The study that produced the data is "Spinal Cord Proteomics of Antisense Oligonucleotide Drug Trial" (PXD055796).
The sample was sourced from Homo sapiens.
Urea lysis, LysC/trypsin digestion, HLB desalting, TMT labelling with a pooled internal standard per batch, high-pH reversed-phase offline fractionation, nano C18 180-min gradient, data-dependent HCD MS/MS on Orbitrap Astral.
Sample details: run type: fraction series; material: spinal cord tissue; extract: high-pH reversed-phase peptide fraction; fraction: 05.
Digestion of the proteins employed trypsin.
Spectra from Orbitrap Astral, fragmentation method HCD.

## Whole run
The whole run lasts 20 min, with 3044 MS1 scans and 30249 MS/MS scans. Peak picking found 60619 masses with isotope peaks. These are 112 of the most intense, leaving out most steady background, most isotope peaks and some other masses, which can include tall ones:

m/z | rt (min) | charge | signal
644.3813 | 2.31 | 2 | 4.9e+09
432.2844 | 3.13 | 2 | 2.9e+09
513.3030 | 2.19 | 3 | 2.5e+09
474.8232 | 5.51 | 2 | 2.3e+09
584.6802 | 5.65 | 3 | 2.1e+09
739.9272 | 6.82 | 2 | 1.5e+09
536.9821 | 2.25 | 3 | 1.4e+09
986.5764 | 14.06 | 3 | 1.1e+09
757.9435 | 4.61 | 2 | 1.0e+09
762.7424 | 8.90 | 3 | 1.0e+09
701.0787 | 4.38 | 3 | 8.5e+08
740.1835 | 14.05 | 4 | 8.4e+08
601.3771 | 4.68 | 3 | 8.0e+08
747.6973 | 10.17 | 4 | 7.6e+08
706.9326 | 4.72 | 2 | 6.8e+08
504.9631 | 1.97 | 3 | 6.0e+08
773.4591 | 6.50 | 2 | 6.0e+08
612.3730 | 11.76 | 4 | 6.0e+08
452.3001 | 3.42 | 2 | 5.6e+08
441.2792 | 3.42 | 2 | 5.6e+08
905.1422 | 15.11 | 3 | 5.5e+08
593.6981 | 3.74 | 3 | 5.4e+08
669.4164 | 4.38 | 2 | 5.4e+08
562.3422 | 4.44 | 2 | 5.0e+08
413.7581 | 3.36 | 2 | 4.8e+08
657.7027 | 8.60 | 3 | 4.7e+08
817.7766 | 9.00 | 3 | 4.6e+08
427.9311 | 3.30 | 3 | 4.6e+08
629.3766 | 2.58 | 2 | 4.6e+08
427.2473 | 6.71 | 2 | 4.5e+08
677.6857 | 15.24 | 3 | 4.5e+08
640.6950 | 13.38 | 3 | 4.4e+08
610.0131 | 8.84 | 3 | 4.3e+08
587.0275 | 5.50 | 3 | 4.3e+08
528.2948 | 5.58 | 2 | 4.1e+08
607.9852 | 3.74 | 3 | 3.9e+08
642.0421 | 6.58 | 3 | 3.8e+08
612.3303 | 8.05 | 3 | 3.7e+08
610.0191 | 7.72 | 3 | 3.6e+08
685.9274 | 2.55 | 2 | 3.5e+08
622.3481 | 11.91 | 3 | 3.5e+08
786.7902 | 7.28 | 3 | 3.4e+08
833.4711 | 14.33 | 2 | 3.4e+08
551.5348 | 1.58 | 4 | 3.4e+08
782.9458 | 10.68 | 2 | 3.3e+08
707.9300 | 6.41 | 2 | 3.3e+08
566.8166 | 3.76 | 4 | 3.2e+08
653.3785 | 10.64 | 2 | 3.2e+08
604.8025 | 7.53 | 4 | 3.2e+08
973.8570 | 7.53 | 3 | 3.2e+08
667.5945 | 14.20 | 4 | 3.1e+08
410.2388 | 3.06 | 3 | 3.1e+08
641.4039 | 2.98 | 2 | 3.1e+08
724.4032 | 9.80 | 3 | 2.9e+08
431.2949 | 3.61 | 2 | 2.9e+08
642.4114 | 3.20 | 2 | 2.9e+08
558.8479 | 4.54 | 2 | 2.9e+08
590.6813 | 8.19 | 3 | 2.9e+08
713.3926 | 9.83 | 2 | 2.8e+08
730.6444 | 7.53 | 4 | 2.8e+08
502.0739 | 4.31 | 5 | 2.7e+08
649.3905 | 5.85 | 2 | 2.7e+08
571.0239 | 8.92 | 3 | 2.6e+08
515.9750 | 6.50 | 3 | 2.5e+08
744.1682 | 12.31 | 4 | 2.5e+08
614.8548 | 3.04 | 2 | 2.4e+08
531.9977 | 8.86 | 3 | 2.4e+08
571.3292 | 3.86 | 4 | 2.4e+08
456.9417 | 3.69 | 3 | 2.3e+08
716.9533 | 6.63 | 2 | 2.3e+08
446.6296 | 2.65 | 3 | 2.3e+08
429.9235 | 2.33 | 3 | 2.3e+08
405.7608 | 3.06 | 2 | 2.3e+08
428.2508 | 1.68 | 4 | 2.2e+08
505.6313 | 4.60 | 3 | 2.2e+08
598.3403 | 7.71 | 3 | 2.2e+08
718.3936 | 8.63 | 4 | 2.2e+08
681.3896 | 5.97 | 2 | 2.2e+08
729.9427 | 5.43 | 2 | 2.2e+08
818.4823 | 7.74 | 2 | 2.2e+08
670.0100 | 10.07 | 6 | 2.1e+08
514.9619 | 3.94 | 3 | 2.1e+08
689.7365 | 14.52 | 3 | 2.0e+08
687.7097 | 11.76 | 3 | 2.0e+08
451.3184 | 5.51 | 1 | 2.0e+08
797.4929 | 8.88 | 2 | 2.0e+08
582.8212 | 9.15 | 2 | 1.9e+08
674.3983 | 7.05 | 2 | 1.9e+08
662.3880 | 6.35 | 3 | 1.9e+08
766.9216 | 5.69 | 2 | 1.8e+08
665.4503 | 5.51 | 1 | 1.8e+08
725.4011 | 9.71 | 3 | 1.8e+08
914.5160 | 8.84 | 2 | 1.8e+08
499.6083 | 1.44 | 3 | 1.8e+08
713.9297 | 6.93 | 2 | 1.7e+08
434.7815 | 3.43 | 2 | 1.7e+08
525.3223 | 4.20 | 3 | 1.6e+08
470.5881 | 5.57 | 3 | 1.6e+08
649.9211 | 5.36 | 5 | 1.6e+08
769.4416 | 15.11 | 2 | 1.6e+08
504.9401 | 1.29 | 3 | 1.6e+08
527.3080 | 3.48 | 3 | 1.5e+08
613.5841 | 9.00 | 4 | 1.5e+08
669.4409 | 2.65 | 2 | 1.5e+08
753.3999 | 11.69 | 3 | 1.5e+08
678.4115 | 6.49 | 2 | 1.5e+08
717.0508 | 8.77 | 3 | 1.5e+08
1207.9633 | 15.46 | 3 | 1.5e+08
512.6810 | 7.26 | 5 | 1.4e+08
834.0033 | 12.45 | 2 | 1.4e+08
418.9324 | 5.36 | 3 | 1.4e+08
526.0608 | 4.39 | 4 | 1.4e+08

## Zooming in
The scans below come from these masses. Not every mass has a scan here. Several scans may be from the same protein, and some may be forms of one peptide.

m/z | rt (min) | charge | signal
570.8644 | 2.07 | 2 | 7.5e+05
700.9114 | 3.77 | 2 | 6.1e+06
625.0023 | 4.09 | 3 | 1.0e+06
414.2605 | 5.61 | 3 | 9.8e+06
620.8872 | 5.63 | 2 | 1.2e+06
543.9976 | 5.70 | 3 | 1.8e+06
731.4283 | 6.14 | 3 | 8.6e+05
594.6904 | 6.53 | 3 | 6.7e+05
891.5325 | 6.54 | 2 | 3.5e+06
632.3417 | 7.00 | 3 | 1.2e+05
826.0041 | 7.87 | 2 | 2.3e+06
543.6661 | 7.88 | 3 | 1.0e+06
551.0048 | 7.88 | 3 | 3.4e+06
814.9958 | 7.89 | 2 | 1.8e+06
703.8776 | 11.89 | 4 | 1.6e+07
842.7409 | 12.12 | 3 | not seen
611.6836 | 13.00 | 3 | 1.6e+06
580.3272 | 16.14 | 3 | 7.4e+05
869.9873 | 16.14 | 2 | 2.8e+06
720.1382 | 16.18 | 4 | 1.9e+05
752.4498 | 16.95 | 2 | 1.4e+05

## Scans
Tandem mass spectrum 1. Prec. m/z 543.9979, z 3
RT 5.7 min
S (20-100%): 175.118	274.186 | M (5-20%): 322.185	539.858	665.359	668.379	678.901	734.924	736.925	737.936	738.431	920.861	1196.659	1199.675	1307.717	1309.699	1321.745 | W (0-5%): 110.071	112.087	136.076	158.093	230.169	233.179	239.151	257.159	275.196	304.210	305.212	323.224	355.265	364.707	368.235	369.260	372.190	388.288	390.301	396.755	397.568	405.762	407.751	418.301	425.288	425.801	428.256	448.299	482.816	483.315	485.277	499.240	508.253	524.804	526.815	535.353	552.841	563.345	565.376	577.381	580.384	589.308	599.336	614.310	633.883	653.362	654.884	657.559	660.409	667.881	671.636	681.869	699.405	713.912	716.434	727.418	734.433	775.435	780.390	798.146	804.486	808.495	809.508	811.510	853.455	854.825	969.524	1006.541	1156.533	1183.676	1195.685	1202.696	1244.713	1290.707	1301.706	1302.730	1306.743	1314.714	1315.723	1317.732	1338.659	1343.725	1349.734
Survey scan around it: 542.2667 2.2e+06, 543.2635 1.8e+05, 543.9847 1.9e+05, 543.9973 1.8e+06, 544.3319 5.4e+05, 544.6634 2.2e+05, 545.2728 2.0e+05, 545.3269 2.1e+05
Leading candidate: [TMTpro]-K[TMTpro]IDLYDVR
P(correct): 99%
Also possible: none in contention
Fragment annotation:
m/z 175.118: y1
m/z 274.186: y2
m/z 665.359: y5
m/z 780.390: y6
m/z 369.260: b1^2+
m/z 425.801: b2^2+
m/z 483.315: b3^2+
m/z 539.858: b4^2+
m/z 678.901: b6^2+
m/z 158.093: y1-NH3
m/z 257.159: y2-NH3
m/z 372.190: y3-NH3
m/z 112.087: R-NH3 immonium
m/z 136.076: Y immonium
m/z 305.212: cleaved tag

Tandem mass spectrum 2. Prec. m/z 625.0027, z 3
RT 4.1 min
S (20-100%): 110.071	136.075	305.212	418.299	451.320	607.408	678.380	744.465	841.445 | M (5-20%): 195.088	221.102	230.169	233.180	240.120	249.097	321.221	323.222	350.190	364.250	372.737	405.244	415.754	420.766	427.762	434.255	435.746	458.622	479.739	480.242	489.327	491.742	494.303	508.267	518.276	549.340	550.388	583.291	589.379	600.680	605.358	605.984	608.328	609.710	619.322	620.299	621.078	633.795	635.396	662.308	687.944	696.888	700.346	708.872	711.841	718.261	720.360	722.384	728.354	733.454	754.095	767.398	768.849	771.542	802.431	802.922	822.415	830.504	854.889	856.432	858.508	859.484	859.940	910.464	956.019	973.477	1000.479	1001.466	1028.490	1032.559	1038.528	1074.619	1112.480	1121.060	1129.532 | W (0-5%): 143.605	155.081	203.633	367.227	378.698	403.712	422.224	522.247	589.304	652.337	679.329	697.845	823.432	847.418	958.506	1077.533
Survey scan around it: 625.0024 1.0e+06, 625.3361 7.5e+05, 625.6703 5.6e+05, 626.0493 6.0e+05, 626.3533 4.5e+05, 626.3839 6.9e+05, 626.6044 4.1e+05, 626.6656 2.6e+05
Leading candidate: [TMTpro]-LMEYC[Carbamidomethyl]QHGVK[TMTpro]
P(correct): 99%
Also possible: none in contention
Fragment annotation:
m/z 451.320: y1
m/z 550.388: y2
m/z 607.408: y3
m/z 744.465: y4
m/z 372.737: y4^2+
m/z 1032.559: y6
m/z 728.354: y9^2+
m/z 418.299: b1
m/z 549.340: b2
m/z 678.380: b3
m/z 841.445: b4
m/z 1001.466: b5
m/z 1129.532: b6
m/z 633.795: b7^2+
m/z 662.308: b8^2+
m/z 711.841: b9^2+
m/z 508.267: y6-NH3^2+
m/z 823.432: b4-H2O
m/z 973.477: a5
m/z 619.322: parent-NH3^3+
m/z 195.088: internal HG
m/z 110.071: H immonium
m/z 136.075: Y immonium
m/z 305.212: cleaved tag

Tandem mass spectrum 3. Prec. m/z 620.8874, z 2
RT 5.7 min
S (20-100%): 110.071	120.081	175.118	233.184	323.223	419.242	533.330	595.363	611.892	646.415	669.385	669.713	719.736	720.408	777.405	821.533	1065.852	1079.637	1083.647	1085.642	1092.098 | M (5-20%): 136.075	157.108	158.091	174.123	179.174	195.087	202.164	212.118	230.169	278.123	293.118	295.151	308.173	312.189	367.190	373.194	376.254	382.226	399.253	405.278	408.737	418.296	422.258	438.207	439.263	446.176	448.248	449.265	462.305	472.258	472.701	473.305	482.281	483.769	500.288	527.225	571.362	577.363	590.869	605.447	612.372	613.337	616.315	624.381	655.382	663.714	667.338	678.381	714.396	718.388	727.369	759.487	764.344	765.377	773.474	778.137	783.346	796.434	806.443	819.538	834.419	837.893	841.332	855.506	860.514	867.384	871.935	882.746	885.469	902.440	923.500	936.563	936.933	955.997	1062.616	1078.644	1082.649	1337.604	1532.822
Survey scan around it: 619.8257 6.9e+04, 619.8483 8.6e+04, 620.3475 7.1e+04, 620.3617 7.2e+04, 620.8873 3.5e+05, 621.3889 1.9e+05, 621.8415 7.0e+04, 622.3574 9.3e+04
Leading candidate: [TMTpro]-DILLIGHR
P(correct): 95%
Also possible: none in contention
Fragment annotation:
m/z 175.118: y1
m/z 482.281: y4
m/z 595.363: y5
m/z 821.533: y7
m/z 533.330: b2
m/z 646.415: b3
m/z 759.487: b4
m/z 157.108: y1-H2O
m/z 158.091: y1-NH3
m/z 295.151: y2-NH3
m/z 611.892: parent-H2O^2+
m/z 612.372: parent-NH3^2+
m/z 308.173: internal IGH
m/z 110.071: H immonium

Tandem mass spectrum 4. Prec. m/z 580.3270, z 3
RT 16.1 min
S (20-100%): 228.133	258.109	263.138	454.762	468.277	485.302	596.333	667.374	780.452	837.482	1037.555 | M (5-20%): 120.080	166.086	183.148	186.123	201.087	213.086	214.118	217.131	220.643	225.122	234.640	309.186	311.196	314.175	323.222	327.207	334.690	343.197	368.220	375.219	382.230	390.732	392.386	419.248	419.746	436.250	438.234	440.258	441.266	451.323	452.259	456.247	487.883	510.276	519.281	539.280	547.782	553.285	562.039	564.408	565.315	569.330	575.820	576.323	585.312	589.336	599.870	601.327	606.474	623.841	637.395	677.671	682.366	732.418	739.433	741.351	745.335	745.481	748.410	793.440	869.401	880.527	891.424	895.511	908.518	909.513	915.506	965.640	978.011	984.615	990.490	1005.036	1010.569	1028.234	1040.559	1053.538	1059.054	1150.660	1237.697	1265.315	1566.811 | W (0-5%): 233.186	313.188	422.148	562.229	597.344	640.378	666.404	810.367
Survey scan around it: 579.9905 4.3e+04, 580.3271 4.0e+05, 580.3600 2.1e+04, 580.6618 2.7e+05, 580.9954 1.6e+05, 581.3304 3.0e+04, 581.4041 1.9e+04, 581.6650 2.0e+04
Leading candidate: [TMTpro]-YQALGAELNVLPF
P(correct): 99%
Also possible: none in contention
Fragment annotation:
m/z 166.086: y1
m/z 263.138: y2
m/z 589.336: y5
m/z 468.277: b1
m/z 596.333: b2
m/z 667.374: b3
m/z 780.452: b4
m/z 837.482: b5
m/z 908.518: b6
m/z 1037.555: b7
m/z 880.527: a6
m/z 258.109: internal GAE
m/z 313.188: internal QAL
m/z 456.247: internal ELNV
m/z 120.080: F immonium

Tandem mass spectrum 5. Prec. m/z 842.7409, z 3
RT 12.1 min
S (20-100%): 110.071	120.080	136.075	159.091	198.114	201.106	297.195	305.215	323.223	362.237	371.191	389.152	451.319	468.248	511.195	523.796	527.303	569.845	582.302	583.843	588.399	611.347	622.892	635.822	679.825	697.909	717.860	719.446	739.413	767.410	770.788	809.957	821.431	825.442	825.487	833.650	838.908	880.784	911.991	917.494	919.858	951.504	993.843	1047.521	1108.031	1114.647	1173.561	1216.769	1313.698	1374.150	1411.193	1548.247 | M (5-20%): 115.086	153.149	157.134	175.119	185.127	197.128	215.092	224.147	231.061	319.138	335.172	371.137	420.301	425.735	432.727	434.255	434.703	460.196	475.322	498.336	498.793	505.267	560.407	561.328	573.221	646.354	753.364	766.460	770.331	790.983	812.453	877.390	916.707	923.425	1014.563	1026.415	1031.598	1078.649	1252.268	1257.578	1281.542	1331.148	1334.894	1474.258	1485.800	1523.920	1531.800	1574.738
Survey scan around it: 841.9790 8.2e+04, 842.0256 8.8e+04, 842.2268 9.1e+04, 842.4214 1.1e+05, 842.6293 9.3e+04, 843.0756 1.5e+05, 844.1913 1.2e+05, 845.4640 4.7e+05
Leading candidate: [TMTpro]-GLIMYSWDC[Carbamidomethyl]PMEQC[Carbamidomethyl]K[TMTpro]
P(correct): 98%
Also possible: none in contention
Fragment annotation:
m/z 451.319: y1
m/z 611.347: y2
m/z 739.413: y3
m/z 362.237: b1
m/z 475.322: b2
m/z 588.399: b3
m/z 719.446: b4
m/z 770.331: y9-H2O^2+
m/z 560.407: a3
m/z 136.075: Y immonium
m/z 159.091: W immonium
m/z 305.215: cleaved tag

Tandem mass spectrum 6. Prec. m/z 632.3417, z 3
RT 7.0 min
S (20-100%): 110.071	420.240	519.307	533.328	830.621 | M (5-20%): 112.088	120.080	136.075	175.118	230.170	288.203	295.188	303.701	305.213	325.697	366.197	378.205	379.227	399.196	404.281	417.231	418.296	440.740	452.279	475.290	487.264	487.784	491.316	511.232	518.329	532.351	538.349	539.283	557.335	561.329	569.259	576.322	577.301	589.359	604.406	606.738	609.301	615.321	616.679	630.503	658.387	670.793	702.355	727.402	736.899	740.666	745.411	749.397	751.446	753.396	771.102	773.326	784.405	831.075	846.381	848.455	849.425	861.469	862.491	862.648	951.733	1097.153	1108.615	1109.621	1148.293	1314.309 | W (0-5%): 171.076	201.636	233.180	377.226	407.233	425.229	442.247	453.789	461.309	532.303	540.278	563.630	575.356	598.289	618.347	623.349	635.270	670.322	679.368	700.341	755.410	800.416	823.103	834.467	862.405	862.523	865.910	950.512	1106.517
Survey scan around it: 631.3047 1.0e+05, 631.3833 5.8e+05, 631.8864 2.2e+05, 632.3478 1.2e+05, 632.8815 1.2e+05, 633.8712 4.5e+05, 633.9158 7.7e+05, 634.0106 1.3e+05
Leading candidate: [TMTpro]-VGQC[Carbamidomethyl]VVVFSQAPSGR
P(correct): 90%
Also possible: none in contention
Fragment annotation:
m/z 175.118: y1
m/z 487.264: y5
m/z 615.321: y6
m/z 702.355: y7
m/z 849.425: y8
m/z 404.281: b1
m/z 461.309: b2
m/z 589.359: b3
m/z 749.397: b4
m/z 848.455: b5
m/z 399.196: y4-NH3
m/z 598.289: y6-NH3
m/z 112.088: R-NH3 immonium
m/z 120.080: F immonium
m/z 305.213: cleaved tag

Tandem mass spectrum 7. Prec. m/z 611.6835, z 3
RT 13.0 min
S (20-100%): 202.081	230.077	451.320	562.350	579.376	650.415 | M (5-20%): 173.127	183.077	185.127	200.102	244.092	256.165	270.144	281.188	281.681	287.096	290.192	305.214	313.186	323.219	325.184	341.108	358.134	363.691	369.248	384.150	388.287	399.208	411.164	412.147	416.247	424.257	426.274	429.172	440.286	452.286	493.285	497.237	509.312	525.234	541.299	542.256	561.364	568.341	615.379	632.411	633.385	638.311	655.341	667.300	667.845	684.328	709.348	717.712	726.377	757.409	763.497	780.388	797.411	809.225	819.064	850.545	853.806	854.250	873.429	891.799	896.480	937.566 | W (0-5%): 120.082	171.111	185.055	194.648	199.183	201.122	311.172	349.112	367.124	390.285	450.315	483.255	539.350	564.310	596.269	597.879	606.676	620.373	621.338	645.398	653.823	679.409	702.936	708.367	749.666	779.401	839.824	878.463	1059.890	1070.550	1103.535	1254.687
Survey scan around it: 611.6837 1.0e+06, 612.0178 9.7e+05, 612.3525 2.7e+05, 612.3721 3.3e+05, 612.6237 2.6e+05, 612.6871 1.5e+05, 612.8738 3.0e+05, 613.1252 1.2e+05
Leading candidate: NDGAAILAAVSSIAQK[TMTpro]
P(correct): 99%
Also possible: none in contention
Fragment annotation:
m/z 451.320: y1
m/z 579.376: y2
m/z 290.192: y2^2+
m/z 650.415: y3
m/z 763.497: y4
m/z 937.566: y6
m/z 702.936: y11^2+
m/z 230.077: b2
m/z 287.096: b3
m/z 358.134: b4
m/z 429.172: b5
m/z 542.256: b6
m/z 655.341: b7
m/z 726.377: b8
m/z 797.411: b9
m/z 896.480: b10
m/z 1070.550: b12
m/z 561.364: y2-H2O
m/z 562.350: y2-NH3
m/z 281.681: y2-NH3^2+
m/z 633.385: y3-NH3
m/z 341.108: b4-NH3
m/z 411.164: b5-H2O
m/z 412.147: b5-NH3
m/z 525.234: b6-NH3
m/z 638.311: b7-NH3
m/z 708.367: b8-H2O
m/z 709.348: b8-NH3
m/z 779.401: b9-H2O
m/z 780.388: b9-NH3
m/z 878.463: b10-H2O
m/z 202.081: a2
m/z 171.111: internal AV
m/z 173.127: internal SI-CO
m/z 185.127: internal AI
m/z 200.102: internal AQ
m/z 201.122: internal SI
m/z 244.092: internal DGA
m/z 256.165: internal AAI
m/z 313.186: internal IAQ
m/z 369.248: internal AAIL
m/z 305.214: cleaved tag

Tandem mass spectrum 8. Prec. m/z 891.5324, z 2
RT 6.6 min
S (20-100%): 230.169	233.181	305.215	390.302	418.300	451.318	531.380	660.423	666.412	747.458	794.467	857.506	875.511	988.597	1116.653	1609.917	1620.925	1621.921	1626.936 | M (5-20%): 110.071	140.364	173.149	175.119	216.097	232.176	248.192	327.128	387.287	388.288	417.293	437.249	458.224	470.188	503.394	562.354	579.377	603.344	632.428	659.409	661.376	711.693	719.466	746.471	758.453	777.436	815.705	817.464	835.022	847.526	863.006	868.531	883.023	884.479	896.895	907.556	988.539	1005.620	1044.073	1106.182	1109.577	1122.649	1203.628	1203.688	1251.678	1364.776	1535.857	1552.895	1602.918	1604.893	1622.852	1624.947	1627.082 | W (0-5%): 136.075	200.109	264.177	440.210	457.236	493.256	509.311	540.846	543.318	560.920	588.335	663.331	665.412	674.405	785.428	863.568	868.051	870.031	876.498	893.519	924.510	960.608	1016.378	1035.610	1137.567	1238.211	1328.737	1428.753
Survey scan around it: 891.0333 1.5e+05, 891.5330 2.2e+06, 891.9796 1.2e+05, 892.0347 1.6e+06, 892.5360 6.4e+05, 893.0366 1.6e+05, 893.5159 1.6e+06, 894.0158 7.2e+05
Leading candidate: [TMTpro]-LLESQLQSQK[TMTpro]
P(correct): 99%
Also possible: none in contention
Fragment annotation:
m/z 451.318: y1
m/z 579.377: y2
m/z 666.412: y3
m/z 794.467: y4
m/z 907.556: y5
m/z 1035.610: y6
m/z 1122.649: y7
m/z 1251.678: y8
m/z 1364.776: y9
m/z 418.300: b1
m/z 531.380: b2
m/z 660.423: b3
m/z 747.458: b4
m/z 875.511: b5
m/z 988.597: b6
m/z 1116.653: b7
m/z 1203.688: b8
m/z 562.354: y2-NH3
m/z 777.436: y4-NH3
m/z 509.311: y6-H2O^2+
m/z 857.506: b5-H2O
m/z 390.302: a1
m/z 503.394: a2
m/z 632.428: a3
m/z 719.466: a4
m/z 960.608: a6
m/z 883.023: parent-NH3^2+
m/z 216.097: internal SQ
m/z 458.224: internal LESQ
m/z 305.215: cleaved tag

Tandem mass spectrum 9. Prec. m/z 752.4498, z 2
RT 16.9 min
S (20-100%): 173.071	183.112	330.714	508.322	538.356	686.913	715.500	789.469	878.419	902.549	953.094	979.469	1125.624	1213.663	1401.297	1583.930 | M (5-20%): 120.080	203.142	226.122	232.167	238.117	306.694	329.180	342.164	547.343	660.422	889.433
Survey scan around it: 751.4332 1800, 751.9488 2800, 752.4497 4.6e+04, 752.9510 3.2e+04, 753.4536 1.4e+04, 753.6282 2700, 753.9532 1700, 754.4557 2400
Leading candidate: [TMTpro]-ELIEIISGAAAL
P(correct): 85%
Also possible: another sequence or form (15%)
Fragment annotation:
m/z 203.142: y2
m/z 547.343: b2
m/z 660.422: b3
m/z 789.469: b4
m/z 902.549: b5
m/z 329.180: internal ISGA

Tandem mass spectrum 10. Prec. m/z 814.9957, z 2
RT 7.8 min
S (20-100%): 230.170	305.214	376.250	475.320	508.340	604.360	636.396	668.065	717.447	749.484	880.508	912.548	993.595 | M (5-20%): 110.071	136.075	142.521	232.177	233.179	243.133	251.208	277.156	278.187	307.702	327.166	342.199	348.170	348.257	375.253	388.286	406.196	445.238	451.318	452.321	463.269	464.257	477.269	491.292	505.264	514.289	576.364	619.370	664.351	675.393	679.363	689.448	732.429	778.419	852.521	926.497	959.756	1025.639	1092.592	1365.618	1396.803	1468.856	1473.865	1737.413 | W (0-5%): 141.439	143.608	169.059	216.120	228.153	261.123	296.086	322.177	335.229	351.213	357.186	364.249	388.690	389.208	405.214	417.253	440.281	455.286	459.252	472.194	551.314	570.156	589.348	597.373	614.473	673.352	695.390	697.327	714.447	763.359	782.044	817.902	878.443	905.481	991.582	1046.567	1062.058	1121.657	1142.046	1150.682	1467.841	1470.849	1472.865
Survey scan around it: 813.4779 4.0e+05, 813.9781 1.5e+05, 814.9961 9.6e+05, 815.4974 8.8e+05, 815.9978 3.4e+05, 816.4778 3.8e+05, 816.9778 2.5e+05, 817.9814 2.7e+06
Leading candidate: [TMTpro]-AVEIYIQGK[TMTpro]
P(correct): 99%
Also possible: none in contention
Fragment annotation:
m/z 451.318: y1
m/z 508.340: y2
m/z 636.396: y3
m/z 749.484: y4
m/z 375.253: y4^2+
m/z 912.548: y5
m/z 1025.639: y6
m/z 376.250: b1
m/z 475.320: b2
m/z 604.360: b3
m/z 717.447: b4
m/z 880.508: b5
m/z 993.595: b6
m/z 1121.657: b7
m/z 619.370: y3-NH3
m/z 348.257: a1
m/z 576.364: a3
m/z 689.448: a4
m/z 852.521: a5
m/z 243.133: internal EI
m/z 277.156: internal IY
m/z 342.199: internal VEI
m/z 405.214: internal YIQ
m/z 406.196: internal EIY
m/z 505.264: internal VEIY
m/z 136.075: Y immonium
m/z 305.214: cleaved tag

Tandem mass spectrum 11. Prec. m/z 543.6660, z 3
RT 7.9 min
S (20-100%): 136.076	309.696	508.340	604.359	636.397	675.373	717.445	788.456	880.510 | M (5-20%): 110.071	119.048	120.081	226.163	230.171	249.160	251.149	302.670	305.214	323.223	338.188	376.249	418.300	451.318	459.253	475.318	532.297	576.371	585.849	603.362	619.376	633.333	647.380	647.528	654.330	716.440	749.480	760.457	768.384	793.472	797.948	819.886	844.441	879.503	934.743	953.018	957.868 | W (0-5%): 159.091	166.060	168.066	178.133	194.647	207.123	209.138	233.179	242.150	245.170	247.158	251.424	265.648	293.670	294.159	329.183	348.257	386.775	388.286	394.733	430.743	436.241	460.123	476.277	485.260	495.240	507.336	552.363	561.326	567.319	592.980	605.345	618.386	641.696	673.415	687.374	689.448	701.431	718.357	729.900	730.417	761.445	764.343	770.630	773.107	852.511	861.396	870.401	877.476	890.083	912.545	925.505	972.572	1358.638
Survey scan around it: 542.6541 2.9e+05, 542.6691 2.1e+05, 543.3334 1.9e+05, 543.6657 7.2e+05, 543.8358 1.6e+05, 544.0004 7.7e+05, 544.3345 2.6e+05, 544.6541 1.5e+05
The same neutral mass as scan 10, in a different charge state and at about the same time. Recurring here: that scan's b3, b4, b5, y1, y2, y3, y4 and y5.
Leading candidate: [TMTpro]-AVEIYIQGK[TMTpro]
P(correct): 99%
Also possible: none in contention
Fragment annotation:
m/z 451.318: y1
m/z 226.163: y1^2+
m/z 508.340: y2
m/z 636.397: y3
m/z 749.480: y4
m/z 912.545: y5
m/z 376.249: b1
m/z 475.318: b2
m/z 604.359: b3
m/z 717.445: b4
m/z 880.510: b5
m/z 618.386: y3-H2O
m/z 619.376: y3-NH3
m/z 348.257: a1
m/z 576.371: a3
m/z 689.448: a4
m/z 852.511: a5
m/z 242.150: internal IQ
m/z 136.076: Y immonium
m/z 305.214: cleaved tag

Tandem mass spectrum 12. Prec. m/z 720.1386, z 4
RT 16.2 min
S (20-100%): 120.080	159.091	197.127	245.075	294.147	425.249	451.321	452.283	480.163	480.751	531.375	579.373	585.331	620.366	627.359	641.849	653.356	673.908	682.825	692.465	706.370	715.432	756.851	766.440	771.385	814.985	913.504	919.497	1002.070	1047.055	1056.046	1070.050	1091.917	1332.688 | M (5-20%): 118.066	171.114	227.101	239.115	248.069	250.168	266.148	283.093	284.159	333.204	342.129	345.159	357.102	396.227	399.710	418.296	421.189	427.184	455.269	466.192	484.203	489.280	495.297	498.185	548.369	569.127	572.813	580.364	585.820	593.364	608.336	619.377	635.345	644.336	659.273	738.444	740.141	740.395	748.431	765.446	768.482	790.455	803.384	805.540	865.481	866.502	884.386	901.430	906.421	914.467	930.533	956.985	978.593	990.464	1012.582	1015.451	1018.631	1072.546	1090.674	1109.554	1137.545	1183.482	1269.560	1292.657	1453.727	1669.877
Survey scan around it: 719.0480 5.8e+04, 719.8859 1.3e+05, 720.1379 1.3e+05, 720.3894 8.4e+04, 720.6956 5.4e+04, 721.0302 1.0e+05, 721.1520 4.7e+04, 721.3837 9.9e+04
Leading candidate: [TMTpro]-GGFSIFWADDGLDTGDLLLQK[TMTpro] picked at isotope +1
P(correct): 90%
Also possible: none in contention
Fragment annotation:
m/z 451.321: y1
m/z 579.373: y2
m/z 692.465: y3
m/z 805.540: y4
m/z 1090.674: y7
m/z 1056.046: y16^2+
m/z 653.356: b4
m/z 766.440: b5
m/z 913.504: b6
m/z 1047.055: y16-H2O^2+
m/z 635.345: b4-H2O
m/z 748.431: b5-H2O
m/z 738.444: a5
m/z 120.080: F immonium
m/z 159.091: W immonium

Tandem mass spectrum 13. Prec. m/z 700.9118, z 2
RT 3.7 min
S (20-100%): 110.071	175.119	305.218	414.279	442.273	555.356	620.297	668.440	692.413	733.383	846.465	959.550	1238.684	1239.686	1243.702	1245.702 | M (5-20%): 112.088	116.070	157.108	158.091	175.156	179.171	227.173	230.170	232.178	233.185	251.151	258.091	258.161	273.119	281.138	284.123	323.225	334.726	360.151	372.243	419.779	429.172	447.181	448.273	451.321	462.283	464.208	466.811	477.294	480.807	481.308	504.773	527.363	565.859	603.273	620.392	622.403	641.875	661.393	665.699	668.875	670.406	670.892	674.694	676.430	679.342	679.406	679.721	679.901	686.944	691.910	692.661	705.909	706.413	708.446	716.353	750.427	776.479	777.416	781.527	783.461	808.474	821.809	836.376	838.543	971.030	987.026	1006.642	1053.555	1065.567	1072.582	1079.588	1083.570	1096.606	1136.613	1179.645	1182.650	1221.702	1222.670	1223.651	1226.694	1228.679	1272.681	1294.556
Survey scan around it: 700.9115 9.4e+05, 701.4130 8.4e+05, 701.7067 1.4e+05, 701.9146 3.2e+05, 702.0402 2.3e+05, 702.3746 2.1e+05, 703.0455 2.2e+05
Leading candidate: [TMTpro]-HLLIGVSSDR
P(correct): 99%
Also possible: none in contention
Fragment annotation:
m/z 175.119: y1
m/z 464.208: y4
m/z 620.297: y6
m/z 733.383: y7
m/z 846.465: y8
m/z 959.550: y9
m/z 442.273: b1
m/z 555.356: b2
m/z 668.440: b3
m/z 781.527: b4
m/z 838.543: b5
m/z 419.779: b5^2+
m/z 1226.694: b9
m/z 157.108: y1-H2O
m/z 158.091: y1-NH3
m/z 273.119: y2-NH3
m/z 360.151: y3-NH3
m/z 447.181: y4-NH3
m/z 603.273: y6-NH3
m/z 716.353: y7-NH3
m/z 1006.642: b7-H2O
m/z 414.279: a1
m/z 527.363: a2
m/z 691.910: parent-H2O^2+
m/z 227.173: internal LL
m/z 110.071: H immonium
m/z 112.088: R-NH3 immonium

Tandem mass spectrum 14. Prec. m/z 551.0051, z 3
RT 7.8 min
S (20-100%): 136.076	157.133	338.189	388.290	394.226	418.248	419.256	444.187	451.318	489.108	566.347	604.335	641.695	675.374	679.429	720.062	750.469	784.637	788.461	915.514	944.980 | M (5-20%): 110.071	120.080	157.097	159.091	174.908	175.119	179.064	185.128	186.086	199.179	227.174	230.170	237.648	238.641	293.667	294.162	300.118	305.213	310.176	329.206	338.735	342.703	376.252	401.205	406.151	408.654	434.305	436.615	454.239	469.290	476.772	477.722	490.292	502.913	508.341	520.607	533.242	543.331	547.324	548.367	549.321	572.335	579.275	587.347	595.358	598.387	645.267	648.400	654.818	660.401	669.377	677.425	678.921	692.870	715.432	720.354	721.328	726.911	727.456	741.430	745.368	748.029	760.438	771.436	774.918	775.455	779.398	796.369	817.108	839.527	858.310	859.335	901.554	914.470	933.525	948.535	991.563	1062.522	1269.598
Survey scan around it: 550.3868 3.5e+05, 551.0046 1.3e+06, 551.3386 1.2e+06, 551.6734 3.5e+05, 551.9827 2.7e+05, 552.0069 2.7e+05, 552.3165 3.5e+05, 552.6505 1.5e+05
Leading candidate: [TMTpro]-NGQALLALDK[TMTpro]
P(correct): 99%
Also possible: none in contention
Fragment annotation:
m/z 451.318: y1
m/z 566.347: y2
m/z 679.429: y3
m/z 750.469: y4
m/z 419.256: b1
m/z 604.335: b3
m/z 675.374: b4
m/z 788.461: b5
m/z 901.554: b6
m/z 549.321: y2-NH3
m/z 771.436: b5-NH3
m/z 305.213: cleaved tag

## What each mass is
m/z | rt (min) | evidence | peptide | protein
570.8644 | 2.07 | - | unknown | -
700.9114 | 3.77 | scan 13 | [TMTpro]-HLLIGVSSDR | ATP5F1C
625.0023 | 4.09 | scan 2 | [TMTpro]-LMEYC[Carbamidomethyl]QHGVK[TMTpro] | ALDH1L1
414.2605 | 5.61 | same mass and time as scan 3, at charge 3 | [TMTpro]-DILLIGHR | PITPNC1
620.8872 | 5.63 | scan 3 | [TMTpro]-DILLIGHR | PITPNC1
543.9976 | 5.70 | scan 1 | [TMTpro]-K[TMTpro]IDLYDVR | CACNA2D1 (or a close relative)
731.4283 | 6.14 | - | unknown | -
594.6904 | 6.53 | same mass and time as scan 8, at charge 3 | [TMTpro]-LLESQLQSQK[TMTpro] | MYO5A
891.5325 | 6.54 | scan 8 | [TMTpro]-LLESQLQSQK[TMTpro] | MYO5A
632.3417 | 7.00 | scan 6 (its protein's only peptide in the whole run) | [TMTpro]-VGQC[Carbamidomethyl]VVVFSQAPSGR | FBXO42 (rests on one peptide)
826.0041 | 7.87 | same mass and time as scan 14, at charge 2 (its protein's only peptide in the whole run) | [TMTpro]-NGQALLALDK[TMTpro] | ABLIM1 (rests on one peptide)
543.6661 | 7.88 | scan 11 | [TMTpro]-AVEIYIQGK[TMTpro] | CACNA2D1
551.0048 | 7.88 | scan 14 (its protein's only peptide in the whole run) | [TMTpro]-NGQALLALDK[TMTpro] | ABLIM1 (rests on one peptide)
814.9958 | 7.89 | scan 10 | [TMTpro]-AVEIYIQGK[TMTpro] | CACNA2D1
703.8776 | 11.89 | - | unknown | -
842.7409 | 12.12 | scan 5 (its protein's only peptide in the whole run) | [TMTpro]-GLIMYSWDC[Carbamidomethyl]PMEQC[Carbamidomethyl]K[TMTpro] | CD58 (rests on one peptide)
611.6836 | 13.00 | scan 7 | NDGAAILAAVSSIAQK[TMTpro] | NDUFS1
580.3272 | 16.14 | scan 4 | [TMTpro]-YQALGAELNVLPF | ALDH1L1
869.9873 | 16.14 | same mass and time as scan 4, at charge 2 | [TMTpro]-YQALGAELNVLPF | ALDH1L1
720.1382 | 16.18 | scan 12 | [TMTpro]-GGFSIFWADDGLDTGDLLLQK[TMTpro] picked at isotope +1 | ALDH1L1
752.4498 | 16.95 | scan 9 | [TMTpro]-ELIEIISGAAAL | ATP5F1C

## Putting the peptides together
- Scans 1, 10 and 11: 2 peptides of Voltage-dependent calcium channel subunit alpha-2/delta-1 (CACNA2D1, P54289). These scans cover residues 232-239 and 797-805 of its 1103 residues. 1 of the peptides could also come from a close relative.
- Scans 2, 4 and 12: 3 peptides of Cytosolic 10-formyltetrahydrofolate dehydrogenase (ALDH1L1, O75891). These scans cover residues 73-85, 130-150 and 758-767 of its 902 residues.
- Scans 9 and 13: 2 peptides of ATP synthase F(1) complex subunit gamma, mitochondrial (ATP5F1C, P36542). These scans cover residues 91-100 and 286-297 of its 298 residues.